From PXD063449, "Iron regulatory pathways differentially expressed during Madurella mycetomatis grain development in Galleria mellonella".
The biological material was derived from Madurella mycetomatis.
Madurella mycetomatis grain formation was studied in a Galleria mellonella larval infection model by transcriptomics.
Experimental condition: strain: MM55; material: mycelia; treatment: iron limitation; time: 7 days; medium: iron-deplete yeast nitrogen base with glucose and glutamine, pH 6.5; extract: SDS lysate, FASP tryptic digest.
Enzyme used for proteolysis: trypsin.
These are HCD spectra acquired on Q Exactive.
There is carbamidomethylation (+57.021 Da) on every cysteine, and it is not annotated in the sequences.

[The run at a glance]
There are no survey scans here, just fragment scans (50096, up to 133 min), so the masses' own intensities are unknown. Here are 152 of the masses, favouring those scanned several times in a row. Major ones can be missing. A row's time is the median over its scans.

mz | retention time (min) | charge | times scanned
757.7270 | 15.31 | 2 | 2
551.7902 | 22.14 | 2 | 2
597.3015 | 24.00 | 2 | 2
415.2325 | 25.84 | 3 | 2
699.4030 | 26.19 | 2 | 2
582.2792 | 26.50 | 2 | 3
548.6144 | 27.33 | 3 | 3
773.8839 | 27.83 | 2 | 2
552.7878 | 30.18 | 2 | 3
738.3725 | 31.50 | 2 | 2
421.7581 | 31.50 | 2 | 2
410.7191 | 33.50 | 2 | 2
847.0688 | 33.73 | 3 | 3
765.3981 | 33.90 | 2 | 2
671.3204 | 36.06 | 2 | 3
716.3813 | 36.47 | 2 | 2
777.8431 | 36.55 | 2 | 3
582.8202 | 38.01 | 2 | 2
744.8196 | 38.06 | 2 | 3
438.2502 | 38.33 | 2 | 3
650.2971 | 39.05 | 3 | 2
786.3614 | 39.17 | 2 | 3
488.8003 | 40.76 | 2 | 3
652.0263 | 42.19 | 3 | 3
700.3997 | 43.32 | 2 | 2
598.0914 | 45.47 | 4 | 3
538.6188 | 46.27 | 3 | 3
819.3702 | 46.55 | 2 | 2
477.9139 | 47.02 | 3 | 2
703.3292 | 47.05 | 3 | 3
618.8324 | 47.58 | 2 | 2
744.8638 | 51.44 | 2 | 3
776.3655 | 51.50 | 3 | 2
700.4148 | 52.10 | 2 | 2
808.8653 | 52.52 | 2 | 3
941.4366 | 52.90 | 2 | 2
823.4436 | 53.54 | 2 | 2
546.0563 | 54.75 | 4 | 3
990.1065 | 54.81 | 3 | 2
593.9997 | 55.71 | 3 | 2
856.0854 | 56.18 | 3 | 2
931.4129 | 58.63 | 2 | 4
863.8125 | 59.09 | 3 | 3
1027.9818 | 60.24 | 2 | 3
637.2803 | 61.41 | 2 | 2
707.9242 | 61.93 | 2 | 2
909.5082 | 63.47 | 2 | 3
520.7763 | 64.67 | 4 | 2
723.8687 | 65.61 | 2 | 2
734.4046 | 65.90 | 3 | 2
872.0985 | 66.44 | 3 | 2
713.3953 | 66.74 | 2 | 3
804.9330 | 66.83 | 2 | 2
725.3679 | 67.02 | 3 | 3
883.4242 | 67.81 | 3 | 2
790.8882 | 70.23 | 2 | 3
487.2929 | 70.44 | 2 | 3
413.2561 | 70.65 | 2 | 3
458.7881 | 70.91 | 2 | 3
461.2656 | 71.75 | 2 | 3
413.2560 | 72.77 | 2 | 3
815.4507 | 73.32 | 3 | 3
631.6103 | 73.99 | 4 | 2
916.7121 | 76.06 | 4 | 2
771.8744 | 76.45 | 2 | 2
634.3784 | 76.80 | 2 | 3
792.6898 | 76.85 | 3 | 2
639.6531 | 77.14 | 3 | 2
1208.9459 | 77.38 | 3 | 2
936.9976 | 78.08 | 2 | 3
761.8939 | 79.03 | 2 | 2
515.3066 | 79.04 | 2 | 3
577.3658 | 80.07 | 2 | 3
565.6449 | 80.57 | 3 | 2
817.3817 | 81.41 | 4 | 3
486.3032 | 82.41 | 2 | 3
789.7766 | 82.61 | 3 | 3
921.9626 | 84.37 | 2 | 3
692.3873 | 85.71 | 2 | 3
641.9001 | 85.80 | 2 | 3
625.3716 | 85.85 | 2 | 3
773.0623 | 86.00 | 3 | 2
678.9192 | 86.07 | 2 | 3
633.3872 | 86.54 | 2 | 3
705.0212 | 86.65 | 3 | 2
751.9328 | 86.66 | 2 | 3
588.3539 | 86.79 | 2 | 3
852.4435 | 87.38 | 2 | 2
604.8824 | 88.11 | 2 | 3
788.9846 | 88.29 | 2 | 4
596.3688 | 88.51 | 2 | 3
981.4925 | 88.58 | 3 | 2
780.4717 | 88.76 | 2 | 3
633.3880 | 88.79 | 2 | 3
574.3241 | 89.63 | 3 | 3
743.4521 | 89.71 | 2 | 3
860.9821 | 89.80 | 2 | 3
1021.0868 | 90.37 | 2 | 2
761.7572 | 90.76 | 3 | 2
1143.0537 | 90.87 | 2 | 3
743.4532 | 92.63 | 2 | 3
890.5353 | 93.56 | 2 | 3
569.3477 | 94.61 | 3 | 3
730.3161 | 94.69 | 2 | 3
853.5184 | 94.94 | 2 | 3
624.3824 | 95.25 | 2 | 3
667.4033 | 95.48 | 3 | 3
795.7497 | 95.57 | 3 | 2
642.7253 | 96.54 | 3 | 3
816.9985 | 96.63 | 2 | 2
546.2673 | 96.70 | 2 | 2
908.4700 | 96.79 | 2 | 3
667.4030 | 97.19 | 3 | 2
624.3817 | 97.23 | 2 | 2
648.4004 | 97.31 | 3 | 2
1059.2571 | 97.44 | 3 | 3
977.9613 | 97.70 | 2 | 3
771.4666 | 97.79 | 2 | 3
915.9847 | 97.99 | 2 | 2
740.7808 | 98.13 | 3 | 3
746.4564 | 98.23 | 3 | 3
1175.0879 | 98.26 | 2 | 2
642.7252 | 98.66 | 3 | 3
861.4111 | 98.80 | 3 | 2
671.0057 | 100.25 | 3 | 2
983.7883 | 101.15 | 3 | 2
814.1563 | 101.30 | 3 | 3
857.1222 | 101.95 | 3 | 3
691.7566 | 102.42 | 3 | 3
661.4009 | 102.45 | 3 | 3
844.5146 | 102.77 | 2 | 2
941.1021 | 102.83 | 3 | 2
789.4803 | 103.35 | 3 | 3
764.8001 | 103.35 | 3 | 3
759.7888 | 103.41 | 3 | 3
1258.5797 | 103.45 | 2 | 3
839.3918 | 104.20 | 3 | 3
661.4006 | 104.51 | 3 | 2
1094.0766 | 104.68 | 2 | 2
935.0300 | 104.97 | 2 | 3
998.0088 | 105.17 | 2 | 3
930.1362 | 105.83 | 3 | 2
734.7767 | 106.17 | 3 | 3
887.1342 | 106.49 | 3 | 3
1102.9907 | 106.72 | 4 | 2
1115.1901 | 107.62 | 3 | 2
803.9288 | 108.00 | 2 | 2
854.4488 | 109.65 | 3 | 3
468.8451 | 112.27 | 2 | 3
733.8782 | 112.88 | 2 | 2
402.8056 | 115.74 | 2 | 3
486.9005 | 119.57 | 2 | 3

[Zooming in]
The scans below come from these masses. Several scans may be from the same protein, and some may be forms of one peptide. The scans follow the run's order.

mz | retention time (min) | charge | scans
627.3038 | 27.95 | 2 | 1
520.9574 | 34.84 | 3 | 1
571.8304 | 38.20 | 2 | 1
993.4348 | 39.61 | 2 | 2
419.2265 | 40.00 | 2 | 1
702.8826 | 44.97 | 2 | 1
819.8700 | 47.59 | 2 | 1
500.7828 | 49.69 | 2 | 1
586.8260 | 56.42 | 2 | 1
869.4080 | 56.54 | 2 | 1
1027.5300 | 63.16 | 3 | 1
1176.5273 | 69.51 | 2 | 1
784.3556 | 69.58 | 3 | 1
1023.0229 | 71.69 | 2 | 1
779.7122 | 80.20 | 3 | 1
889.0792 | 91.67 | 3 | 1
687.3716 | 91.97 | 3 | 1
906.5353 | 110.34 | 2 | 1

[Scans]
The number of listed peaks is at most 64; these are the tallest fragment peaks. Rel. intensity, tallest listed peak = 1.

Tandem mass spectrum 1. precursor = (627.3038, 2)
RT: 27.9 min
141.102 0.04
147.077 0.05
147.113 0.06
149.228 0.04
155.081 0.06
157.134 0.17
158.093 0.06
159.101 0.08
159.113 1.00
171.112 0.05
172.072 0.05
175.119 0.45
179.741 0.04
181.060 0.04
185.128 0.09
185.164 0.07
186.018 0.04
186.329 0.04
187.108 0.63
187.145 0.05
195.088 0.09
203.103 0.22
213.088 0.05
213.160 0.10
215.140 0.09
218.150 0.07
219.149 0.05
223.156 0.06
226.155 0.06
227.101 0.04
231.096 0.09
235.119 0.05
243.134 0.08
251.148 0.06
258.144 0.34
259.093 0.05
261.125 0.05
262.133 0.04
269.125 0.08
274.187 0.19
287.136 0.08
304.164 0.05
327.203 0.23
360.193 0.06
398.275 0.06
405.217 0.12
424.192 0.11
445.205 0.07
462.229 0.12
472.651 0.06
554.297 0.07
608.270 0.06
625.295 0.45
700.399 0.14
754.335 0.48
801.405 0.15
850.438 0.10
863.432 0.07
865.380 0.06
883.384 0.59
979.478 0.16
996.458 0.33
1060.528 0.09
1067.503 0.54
Annotation: 159.113 [a2], 187.108 [b2], 883.384 [y7], 1067.503 [y9], 754.335 [y6], 175.119 [y1], 625.295 [y5], 258.144 [b3], 996.458 [y8], 203.103 [internal-TE-CO], 157.134 [internal-AL-CO], 462.229 [y4], 405.217 [y3], 231.096 [internal-TE], 185.128 [internal-AL], 215.140 [internal-LE-CO], 243.134 [internal-LE], 287.136 [y2-NH3], 445.205 [y4-NH3], 865.380 [y7-H2O], 158.093 [y1-NH3], 608.270 [y5-NH3], 304.164 [y2], 171.112 [internal-VA], 259.093 [internal-EE], 213.088 [internal-TE-H2O]
Possible identities:
1. SVALEEYGTER | 99%

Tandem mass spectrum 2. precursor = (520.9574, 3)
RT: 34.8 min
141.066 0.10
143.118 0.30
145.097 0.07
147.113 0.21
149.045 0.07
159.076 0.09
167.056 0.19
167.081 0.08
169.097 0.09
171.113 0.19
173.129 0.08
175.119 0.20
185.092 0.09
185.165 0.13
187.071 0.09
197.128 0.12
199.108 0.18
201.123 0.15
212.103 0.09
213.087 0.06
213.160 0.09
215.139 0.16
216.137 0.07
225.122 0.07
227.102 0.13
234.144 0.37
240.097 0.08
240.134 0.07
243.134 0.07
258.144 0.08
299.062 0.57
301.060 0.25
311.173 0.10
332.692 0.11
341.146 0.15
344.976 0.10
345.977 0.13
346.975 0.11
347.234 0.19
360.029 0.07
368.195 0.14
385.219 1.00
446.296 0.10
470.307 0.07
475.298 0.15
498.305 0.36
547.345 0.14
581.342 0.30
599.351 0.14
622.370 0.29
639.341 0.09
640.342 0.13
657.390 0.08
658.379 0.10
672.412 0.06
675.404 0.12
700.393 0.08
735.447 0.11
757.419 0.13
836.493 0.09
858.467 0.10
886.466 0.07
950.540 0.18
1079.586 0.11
Annotation: 385.219 [b3], 234.144 [y2], 498.305 [b4], 581.342 [b5-H2O], 147.113 [y1], 215.139 [y4-NH3^2+], 547.345 [y5], 368.195 [b3-NH3], 599.351 [b5], 757.419 [b7], 675.404 [y6], 446.296 [y4], 858.467 [a8], 658.379 [y6-NH3], 657.390 [y6-H2O], 700.393 [b6], 886.466 [b8], 470.307 [a4], 216.137 [y2-H2O]
Possible identities:
1. RIDLTTGEQTVLSK | 99%

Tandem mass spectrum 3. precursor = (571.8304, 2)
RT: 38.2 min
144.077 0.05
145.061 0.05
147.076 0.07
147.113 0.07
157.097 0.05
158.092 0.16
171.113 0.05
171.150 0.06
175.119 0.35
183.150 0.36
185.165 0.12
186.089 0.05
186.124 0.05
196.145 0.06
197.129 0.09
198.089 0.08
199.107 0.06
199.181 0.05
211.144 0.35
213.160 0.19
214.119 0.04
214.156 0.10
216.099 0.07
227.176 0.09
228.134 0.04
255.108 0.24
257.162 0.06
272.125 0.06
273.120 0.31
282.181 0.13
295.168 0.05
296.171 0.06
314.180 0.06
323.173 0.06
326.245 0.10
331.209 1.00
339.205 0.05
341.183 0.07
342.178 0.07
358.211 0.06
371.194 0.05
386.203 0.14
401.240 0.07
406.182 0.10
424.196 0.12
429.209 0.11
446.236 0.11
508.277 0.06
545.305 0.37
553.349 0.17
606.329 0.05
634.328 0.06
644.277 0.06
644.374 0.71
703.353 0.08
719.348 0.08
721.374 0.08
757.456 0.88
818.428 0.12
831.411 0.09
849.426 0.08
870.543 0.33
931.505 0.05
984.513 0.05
Annotation: 331.209 [y3], 757.456 [y7], 644.374 [y6], 545.305 [y5], 175.119 [y1], 870.543 [y8], 273.120 [b3], 255.108 [b3-H2O], 213.160 [internal-LV], 158.092 [y1-NH3], 386.203 [b4], 185.165 [internal-LV-CO], 429.209 [y4-NH3], 446.236 [y4], 326.245 [internal-ILV], 227.176 [internal-IL], 198.089 [internal-SQ-H2O], 216.099 [internal-SQ], 314.180 [y3-NH3], 358.211 [a4], 257.162 [y2-NH3], 272.125 [internal-VDG], 371.194 [internal-VVDG], 199.181 [internal-IL-CO], 157.097 [internal-GV], 145.061 [b2]
Possible identities:
1. GSQILVVDGVR | 99%

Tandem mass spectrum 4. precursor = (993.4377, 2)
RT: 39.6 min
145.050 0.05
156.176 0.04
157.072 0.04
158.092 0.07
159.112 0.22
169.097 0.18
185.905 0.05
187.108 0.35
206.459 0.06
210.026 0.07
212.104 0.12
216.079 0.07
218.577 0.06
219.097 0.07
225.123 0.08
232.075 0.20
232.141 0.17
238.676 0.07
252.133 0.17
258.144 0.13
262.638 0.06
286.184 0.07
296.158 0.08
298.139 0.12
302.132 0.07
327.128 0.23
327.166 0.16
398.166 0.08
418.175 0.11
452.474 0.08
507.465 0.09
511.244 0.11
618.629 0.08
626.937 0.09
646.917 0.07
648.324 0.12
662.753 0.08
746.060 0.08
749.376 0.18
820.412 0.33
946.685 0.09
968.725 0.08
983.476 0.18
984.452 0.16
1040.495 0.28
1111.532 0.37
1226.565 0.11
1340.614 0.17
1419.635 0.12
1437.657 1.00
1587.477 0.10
Annotation: 1437.657 [y14], 1111.532 [y11], 187.108 [b2], 820.412 [y8], 1040.495 [y10], 327.128 [internal-PND], 159.112 [a2], 232.075 [internal-AC], 749.376 [y7], 169.097 [b2-H2O], 983.476 [y9], 232.141 [y2], 1340.614 [y13], 258.144 [b3], 648.324 [y6], 1419.635 [y14-H2O], 212.104 [internal-PN], 1226.565 [y12], 418.175 [b4], 398.166 [internal-PNDA], 158.092 [y1-NH3]
Possible identities:
1. SVACMPNDAGYATSSIEGR | 99%

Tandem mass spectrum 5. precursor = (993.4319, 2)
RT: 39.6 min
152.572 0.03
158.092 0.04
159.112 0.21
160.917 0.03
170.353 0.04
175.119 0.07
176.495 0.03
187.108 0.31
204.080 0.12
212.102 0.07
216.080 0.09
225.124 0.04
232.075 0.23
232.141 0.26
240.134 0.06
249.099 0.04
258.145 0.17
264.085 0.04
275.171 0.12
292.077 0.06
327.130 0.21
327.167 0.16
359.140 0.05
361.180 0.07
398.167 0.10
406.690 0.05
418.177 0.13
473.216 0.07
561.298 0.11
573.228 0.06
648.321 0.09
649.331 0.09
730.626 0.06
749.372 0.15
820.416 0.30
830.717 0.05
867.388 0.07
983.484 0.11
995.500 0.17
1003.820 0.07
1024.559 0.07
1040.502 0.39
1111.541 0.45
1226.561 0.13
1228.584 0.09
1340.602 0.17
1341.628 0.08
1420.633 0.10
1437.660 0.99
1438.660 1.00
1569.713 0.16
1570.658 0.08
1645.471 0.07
The same precursor as scan 4 and at about the same time. Shared peaks include that scan's y7, y8, y9, y10, y11, y12, y13 and y14.
Annotation: 1438.660 [y14 13C], 1437.660 [y14], 1111.541 [y11], 1040.502 [y10], 187.108 [b2], 820.416 [y8], 232.141 [y2], 232.075 [internal-AC], 159.112 [a2], 327.130 [internal-PND], 1340.602 [y13], 258.145 [b3], 749.372 [y7], 1226.561 [y12], 418.177 [b4], 204.080 [internal-AC-CO], 983.484 [y9], 561.298 [y5], 1420.633 [y14-NH3], 398.167 [internal-PNDA], 648.321 [y6], 212.102 [internal-PN], 175.119 [y1], 361.180 [y3], 240.134 [b3-H2O], 292.077 [internal-CM], 264.085 [internal-CM-CO], 158.092 [y1-NH3]
Possible identities:
1. SVACMPNDAGYATSSIEGR | 90%

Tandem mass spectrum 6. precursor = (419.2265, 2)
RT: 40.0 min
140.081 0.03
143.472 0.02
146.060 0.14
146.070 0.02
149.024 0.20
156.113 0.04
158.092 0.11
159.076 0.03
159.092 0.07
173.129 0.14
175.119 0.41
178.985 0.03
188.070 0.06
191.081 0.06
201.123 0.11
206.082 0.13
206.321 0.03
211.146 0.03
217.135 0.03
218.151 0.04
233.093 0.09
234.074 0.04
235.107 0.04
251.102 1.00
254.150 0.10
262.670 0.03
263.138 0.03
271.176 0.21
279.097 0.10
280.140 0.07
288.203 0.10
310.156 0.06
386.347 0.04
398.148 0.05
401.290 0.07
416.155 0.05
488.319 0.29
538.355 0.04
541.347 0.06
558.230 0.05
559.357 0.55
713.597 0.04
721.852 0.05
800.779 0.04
Annotation: 175.119 [y1], 488.319 [y4], 271.176 [y2-NH3], 158.092 [y1-NH3], 288.203 [y2], 401.290 [y3], 235.107 [b2]
Possible identities:
1. SFDSLLR | 80%
2. other | 20%

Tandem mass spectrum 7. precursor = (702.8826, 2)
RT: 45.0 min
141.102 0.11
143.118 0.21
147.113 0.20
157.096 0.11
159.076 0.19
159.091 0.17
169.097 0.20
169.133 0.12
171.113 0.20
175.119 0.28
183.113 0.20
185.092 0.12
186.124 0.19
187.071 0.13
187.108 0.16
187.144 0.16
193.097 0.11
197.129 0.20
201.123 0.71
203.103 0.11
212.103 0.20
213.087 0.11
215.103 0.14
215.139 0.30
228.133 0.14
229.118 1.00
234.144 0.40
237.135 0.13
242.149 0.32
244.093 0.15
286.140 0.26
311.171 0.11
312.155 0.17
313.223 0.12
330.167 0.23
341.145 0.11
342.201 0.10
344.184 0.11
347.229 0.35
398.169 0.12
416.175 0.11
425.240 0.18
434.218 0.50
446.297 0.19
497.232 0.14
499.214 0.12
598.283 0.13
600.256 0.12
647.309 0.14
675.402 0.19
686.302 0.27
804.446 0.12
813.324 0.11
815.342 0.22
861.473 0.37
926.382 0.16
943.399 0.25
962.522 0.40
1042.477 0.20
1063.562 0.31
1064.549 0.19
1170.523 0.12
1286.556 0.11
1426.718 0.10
Against scan 2, this peptide measures about 156.10 Da lighter. Shared peaks include scan 2's y1, y2, y4 and y6. Moved by the same mass: that scan's b3 to 229.118 (b2 here), b4 to 342.201 (b3 here).
Annotation: 229.118 [b2], 201.123 [a2], 234.144 [y2], 962.522 [y9], 861.473 [y8], 347.229 [y3], 1063.562 [y10], 330.167 [internal-DLT], 147.113 [y1], 446.297 [y4], 675.402 [y6], 425.240 [b4-H2O], 312.155 [internal-DLT-H2O], 804.446 [y7], 416.175 [internal-TGEQ], 342.201 [b3]
Possible identities:
1. IDLTTGEQTVLSK | 99%
Probable co-eluting peptide: VDLGITGYDQVQEHDAGMR/3 at m/z 702.00, with 175.119 [y1], 215.103 [b2], 434.218 [y4], 686.302 [y6], 815.342 [y7], 943.399 [y8], 1042.477 [y9], 1170.523 [y10]

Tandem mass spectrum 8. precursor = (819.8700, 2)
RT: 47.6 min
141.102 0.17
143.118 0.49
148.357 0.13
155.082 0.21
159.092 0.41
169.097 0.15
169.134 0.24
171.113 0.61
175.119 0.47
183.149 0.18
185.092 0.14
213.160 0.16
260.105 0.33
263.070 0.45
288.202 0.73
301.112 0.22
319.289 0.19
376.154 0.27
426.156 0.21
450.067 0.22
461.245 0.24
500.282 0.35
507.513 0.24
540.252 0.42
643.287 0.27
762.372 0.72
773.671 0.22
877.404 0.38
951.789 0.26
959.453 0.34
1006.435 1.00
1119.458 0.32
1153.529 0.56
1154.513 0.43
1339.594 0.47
Annotation: 1006.435 [y9], 762.372 [y7], 171.113 [b2], 1153.529 [y10], 143.118 [a2], 1339.594 [y11], 175.119 [y1], 159.092 [imm. W], 877.404 [y8], 461.245 [y4]
Possible identities:
1. AVEWFEDTAESQAR | 99%

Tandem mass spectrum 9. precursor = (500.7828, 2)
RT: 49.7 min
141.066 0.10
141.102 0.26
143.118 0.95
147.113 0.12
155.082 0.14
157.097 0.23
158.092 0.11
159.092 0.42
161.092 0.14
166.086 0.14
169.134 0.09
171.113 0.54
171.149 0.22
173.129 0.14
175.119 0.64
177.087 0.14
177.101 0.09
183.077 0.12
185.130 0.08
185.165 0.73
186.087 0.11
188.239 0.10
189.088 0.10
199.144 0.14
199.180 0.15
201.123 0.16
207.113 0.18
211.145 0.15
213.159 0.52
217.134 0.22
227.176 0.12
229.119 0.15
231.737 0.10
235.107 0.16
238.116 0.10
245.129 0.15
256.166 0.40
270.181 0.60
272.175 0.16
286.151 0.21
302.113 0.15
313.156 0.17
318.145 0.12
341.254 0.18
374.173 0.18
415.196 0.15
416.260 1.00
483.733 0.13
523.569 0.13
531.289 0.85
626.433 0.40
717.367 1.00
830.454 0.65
Annotation: 717.367 [y5], 416.260 [y3], 143.118 [a2], 531.289 [y4], 185.165 [internal-VL-CO], 830.454 [y6], 175.119 [y1], 171.113 [b2], 213.159 [internal-VL], 159.092 [imm. W], 286.151 [y2-NH3], 201.123 [internal-DL-CO], 229.119 [internal-DL], 302.113 [internal-WD], 415.196 [internal-LWD], 158.092 [y1-NH3]
Possible identities:
1. AVLWDLQR | 90%

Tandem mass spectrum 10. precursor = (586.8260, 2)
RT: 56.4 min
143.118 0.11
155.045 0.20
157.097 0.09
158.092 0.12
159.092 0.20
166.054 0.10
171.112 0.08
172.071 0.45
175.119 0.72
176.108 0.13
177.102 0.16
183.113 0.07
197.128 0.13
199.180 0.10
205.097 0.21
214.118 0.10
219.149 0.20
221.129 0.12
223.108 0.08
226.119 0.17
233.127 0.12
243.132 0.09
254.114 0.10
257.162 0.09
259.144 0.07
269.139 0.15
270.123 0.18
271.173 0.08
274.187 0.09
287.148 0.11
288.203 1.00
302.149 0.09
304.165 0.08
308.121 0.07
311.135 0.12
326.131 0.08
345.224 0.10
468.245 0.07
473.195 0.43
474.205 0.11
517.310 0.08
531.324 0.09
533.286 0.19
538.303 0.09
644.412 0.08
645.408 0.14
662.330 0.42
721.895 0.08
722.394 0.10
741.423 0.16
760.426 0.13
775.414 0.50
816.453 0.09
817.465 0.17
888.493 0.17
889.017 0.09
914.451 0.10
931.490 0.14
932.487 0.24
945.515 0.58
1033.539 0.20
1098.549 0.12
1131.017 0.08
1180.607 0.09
Annotation: 175.119 [y1], 945.515 [y8], 775.414 [y6], 662.330 [y5], 533.286 [y4], 888.493 [y7], 158.092 [y1-NH3], 214.118 [internal-GVG], 274.187 [y2], 257.162 [y2-NH3]
Possible identities:
1. AGVGLLEQMVR | 99%

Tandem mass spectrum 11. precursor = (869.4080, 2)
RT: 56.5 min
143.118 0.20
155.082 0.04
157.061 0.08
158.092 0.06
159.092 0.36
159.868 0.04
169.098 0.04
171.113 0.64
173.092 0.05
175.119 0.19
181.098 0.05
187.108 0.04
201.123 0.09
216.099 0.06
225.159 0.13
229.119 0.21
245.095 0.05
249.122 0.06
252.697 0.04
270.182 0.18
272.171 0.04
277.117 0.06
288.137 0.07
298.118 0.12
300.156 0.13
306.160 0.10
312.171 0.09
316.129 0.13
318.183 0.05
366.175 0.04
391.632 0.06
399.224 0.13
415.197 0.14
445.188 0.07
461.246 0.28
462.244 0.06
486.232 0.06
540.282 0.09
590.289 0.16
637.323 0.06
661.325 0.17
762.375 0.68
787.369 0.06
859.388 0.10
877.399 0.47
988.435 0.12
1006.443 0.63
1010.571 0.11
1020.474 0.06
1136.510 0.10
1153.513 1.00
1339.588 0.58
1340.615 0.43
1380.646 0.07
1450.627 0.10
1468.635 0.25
Compared with scan 8, the neutral mass is about 99.08 Da heavier. Shared peaks include that scan's y1, y4, y7, y8, y9, y10 and y11. Moved by the same mass: that scan's b2 to 270.182 (b3 here).
Annotation: 1153.513 [y10], 762.375 [y7], 171.113 [b2], 1006.443 [y9], 1339.588 [y11], 877.399 [y8], 159.092 [imm. W], 461.246 [y4], 1468.635 [y12], 229.119 [internal-VE], 143.118 [a2], 175.119 [y1], 270.182 [b3], 661.325 [y6], 590.289 [y5], 415.197 [internal-VEW], 316.129 [internal-EW], 399.224 [b4], 300.156 [internal-AVE], 988.435 [y9-H2O], 298.118 [internal-EW-H2O], 1450.627 [y12-H2O], 859.388 [y8-H2O], 201.123 [internal-VE-CO], 288.137 [internal-EW-CO], 486.232 [internal-AVEW], 249.122 [internal-FE-CO], 277.117 [internal-FE], 216.099 [internal-SQ], 158.092 [y1-NH3], 173.092 [internal-TA], 155.082 [internal-TA-H2O]
Possible identities:
1. VAVEWFEDTAESQAR | 99%

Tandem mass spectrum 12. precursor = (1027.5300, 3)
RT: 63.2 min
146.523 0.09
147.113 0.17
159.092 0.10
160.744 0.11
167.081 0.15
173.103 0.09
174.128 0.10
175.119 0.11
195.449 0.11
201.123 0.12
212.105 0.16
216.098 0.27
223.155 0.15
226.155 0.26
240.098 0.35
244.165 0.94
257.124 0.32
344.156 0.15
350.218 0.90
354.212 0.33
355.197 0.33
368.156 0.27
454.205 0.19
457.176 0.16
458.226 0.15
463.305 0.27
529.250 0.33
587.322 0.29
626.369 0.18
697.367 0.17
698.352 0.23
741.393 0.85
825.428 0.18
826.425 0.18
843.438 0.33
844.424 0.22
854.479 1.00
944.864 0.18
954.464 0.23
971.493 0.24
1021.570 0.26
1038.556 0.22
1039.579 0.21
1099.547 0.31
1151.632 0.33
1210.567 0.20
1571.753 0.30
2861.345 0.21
Annotation: 854.479 [b7], 244.165 [y2], 350.218 [b3], 741.393 [b6], 843.438 [y7], 354.212 [y3-H2O], 355.197 [y3-NH3], 1151.632 [b10], 257.124 [internal-QQ], 1099.547 [y9], 1571.753 [y13], 587.322 [y5], 216.098 [internal-SQ], 463.305 [b4], 226.155 [y2-H2O], 971.493 [y8], 698.352 [y6-NH3], 954.464 [y8-NH3], 1038.556 [b9], 1210.567 [y10-NH3], 826.425 [y7-H2O 13C], 825.428 [y7-H2O], 626.369 [b5], 697.367 [y6-H2O], 147.113 [y1], 344.156 [internal-QQS], 458.226 [internal-LSQE], 201.123 [internal-SL]
Possible identities:
1. LVHIYDLPSLSSALSQEQQQQQSQQPK | 99%

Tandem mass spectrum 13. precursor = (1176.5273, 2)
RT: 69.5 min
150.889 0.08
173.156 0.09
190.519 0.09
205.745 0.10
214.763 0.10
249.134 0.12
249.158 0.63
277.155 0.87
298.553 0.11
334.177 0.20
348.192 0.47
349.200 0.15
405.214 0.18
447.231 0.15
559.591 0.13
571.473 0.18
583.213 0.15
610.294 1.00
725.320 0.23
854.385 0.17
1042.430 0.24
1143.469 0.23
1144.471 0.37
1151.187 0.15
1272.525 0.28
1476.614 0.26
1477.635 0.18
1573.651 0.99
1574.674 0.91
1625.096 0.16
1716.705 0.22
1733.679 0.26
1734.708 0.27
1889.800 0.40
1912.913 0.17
Annotation: 610.294 [y6], 1573.651 [y15], 277.155 [b2], 249.158 [a2], 348.192 [b3], 1889.800 [y18], 1144.471 [y11 13C], 1272.525 [y12], 1476.614 [y14], 1733.679 [y16], 1042.430 [y10], 1143.469 [y11], 725.320 [y7], 447.231 [y5]
Possible identities:
1. YLAIGVCPGFETGMEDYSGAGR via the M+2 peak | 99%

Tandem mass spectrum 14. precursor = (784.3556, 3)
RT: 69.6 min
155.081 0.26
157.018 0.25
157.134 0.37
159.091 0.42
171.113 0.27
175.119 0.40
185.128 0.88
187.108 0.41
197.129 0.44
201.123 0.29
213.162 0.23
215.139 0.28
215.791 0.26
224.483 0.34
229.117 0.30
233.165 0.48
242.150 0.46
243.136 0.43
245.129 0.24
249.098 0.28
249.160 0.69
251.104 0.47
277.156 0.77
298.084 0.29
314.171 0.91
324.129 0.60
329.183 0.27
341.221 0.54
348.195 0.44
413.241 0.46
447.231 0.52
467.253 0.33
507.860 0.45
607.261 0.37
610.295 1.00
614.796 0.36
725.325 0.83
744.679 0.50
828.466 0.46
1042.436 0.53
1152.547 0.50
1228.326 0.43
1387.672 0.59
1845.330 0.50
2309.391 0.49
Annotation: 610.295 [y6], 725.325 [y7], 277.156 [b2], 249.160 [a2], 341.221 [internal-AIGV], 1042.436 [y10], 447.231 [y5], 242.150 [internal-AIG], 348.195 [b3], 175.119 [y1]
Possible identities:
1. YLAIGVCPGFETGMEDYSGAGR via the M+1 peak | 90%

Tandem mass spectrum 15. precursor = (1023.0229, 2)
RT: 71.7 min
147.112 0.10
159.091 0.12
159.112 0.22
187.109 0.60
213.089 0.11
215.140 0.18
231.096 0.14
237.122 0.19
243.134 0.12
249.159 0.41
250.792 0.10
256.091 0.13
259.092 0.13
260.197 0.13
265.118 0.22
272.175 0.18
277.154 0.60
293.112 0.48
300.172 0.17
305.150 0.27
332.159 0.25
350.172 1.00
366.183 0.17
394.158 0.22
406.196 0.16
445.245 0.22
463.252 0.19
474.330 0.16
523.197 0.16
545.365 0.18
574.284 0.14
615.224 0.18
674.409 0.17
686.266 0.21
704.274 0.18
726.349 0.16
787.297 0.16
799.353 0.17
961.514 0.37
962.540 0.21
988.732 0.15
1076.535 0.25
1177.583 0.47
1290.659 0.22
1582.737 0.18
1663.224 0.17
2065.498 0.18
Annotation: 350.172 [b3], 187.109 [b2], 277.154 [internal-YL], 293.112 [internal-YE], 1177.583 [y11], 249.159 [internal-YL-CO], 961.514 [y9], 1076.535 [y10], 332.159 [b3-H2O], 265.118 [internal-YE-CO], 445.245 [b4-H2O], 159.112 [a2], 1290.659 [y12], 463.252 [b4], 545.365 [y5], 215.140 [internal-IT], 674.409 [y6], 474.330 [y4], 406.196 [internal-LYE], 231.096 [internal-TE], 260.197 [y2], 259.092 [internal-EE], 243.134 [internal-EI], 213.089 [internal-TE-H2O], 147.112 [y1]
Possible identities:
1. SVYLYEITN[Deamidated]GTEEATLLK | 99%

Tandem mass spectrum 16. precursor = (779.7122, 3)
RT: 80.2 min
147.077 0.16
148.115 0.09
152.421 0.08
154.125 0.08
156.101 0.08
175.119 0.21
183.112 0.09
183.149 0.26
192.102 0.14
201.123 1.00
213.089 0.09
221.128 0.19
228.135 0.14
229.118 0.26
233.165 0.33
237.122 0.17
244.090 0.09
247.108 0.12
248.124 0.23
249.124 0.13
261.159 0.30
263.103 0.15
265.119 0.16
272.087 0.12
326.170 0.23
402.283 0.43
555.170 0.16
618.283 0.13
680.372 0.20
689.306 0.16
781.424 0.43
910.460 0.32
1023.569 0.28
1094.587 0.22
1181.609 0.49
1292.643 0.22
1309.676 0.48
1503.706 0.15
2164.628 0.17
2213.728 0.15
Annotation: 201.123 [a2], 1181.609 [y10], 1309.676 [y11], 402.283 [y3], 781.424 [y6], 910.460 [y7], 229.118 [b2], 1094.587 [y9], 1292.643 [y11-NH3], 175.119 [y1], 680.372 [y5], 221.128 [internal-TF-CO], 237.122 [internal-YT-CO], 265.119 [internal-YT], 263.103 [internal-FD], 228.135 [internal-VQ], 249.124 [internal-TF], 247.108 [internal-YT-H2O]
Possible identities:
1. DLYTFDSSVQSALETYDKVR | 90%

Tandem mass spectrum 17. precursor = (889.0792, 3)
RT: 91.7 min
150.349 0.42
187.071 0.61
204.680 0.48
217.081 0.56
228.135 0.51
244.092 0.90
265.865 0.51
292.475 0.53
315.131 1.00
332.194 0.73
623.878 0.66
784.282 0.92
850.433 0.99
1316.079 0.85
Annotation: 315.131 [b4], 850.433 [y9], 244.092 [b3], 332.194 [y3], 187.071 [b2], 217.081 [internal-TD], 228.135 [internal-LN]
Possible identities:
1. DAGAAGDAVTDDTDALNELFASAAAANK | 60%
2. other | 40%

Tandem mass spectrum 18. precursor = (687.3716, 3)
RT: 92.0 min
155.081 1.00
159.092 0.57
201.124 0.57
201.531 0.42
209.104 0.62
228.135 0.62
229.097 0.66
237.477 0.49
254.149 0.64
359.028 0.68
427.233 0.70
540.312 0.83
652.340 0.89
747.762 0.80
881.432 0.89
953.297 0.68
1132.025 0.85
Annotation: 652.340 [b6-NH3], 540.312 [b5], 427.233 [b4], 254.149 [internal-PGV], 201.124 [y2-H2O]
Possible identities:
1. QAVQLEDLPGVIEQLHASL | 40%
2. other | 60%

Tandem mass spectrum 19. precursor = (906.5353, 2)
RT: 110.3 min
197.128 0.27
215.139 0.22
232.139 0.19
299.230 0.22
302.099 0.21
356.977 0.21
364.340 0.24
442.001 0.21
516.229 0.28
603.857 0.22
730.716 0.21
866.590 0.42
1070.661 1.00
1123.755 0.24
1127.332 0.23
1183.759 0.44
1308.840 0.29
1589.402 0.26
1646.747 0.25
Annotation: 1070.661 [y10], 1183.759 [y11], 866.590 [y8], 516.229 [b5], 197.128 [b2-H2O], 215.139 [b2], 302.099 [internal-DAD], 232.139 [y2]
Possible identities:
1. LTDADLIGFPVIVLLGR | 90%

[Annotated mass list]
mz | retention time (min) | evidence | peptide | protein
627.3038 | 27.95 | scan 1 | SVALEEYGTER | Protein DCG1 (A0A175VXD4)
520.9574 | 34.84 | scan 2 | RIDLTTGEQTVLSK | Mitotic checkpoint protein BUB3.2 (A0A150ASI4)
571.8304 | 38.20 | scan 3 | GSQILVVDGVR | Protein DCG1 (A0A175VXD4)
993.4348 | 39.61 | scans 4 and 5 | SVACMPNDAGYATSSIEGR | Mitotic checkpoint protein BUB3.2 (A0A150ASI4)
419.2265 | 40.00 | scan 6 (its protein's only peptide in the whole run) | SFDSLLR (uncertain) | Uncharacterized protein (A0A175VZH2), if the peptide is right (rests on one peptide)
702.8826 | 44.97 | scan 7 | IDLTTGEQTVLSK | Mitotic checkpoint protein BUB3.2 (A0A150ASI4)
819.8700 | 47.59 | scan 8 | AVEWFEDTAESQAR | Mitotic checkpoint protein BUB3.2 (A0A150ASI4)
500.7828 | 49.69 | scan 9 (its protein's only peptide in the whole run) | AVLWDLQR | Coupling of ubiquitin conjugation to ER degradation protein 1 (A0A175VW96) (rests on one peptide)
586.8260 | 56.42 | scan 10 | AGVGLLEQMVR | Protein DCG1 (A0A175VXD4)
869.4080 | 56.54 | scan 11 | VAVEWFEDTAESQAR | Mitotic checkpoint protein BUB3.2 (A0A150ASI4)
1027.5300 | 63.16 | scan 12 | LVHIYDLPSLSSALSQEQQQQQSQQPK | Mitotic checkpoint protein BUB3.2 (A0A150ASI4)
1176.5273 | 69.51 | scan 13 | YLAIGVCPGFETGMEDYSGAGR via the M+2 peak | Mitotic checkpoint protein BUB3.2 (A0A150ASI4)
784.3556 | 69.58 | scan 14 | YLAIGVCPGFETGMEDYSGAGR via the M+1 peak | Mitotic checkpoint protein BUB3.2 (A0A150ASI4)
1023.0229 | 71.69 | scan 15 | SVYLYEITN[Deamidated]GTEEATLLK | Mitotic checkpoint protein BUB3.2 (A0A150ASI4)
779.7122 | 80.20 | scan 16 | DLYTFDSSVQSALETYDKVR | proline--tRNA ligase (A0A175VWR2)
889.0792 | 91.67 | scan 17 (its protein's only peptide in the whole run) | DAGAAGDAVTDDTDALNELFASAAAANK (uncertain) | Glucan 1,3-beta-glucosidase (A0A175WFZ1), if the peptide is right (rests on one peptide)
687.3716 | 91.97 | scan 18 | QAVQLEDLPGVIEQLHASL (only a guess) | proline--tRNA ligase (A0A175VWR2), if the peptide is right
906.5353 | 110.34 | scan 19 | LTDADLIGFPVIVLLGR | proline--tRNA ligase (A0A175VWR2)

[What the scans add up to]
- Scans 1, 3 and 10: 3 peptides of Protein DCG1 (MMYC01_207412, A0A175VXD4). These scans cover residues 221-253 of its 265 residues.
- Scans 2, 4, 5, 7, 8, 11, 12, 13, 14 and 15: 8 peptides of Mitotic checkpoint protein BUB3.2 (MMYC01_200147, A0A150ASI4). These scans cover residues 38-55, 86-99, 164-190, 207-240 and 317-338 of its 357 residues.
- Scans 16 and 19: 2 peptides of proline--tRNA ligase (MMYC01_208864, A0A175VWR2). These scans cover residues 165-184 and 516-532 of its 569 residues. Scan 18 may belong here too.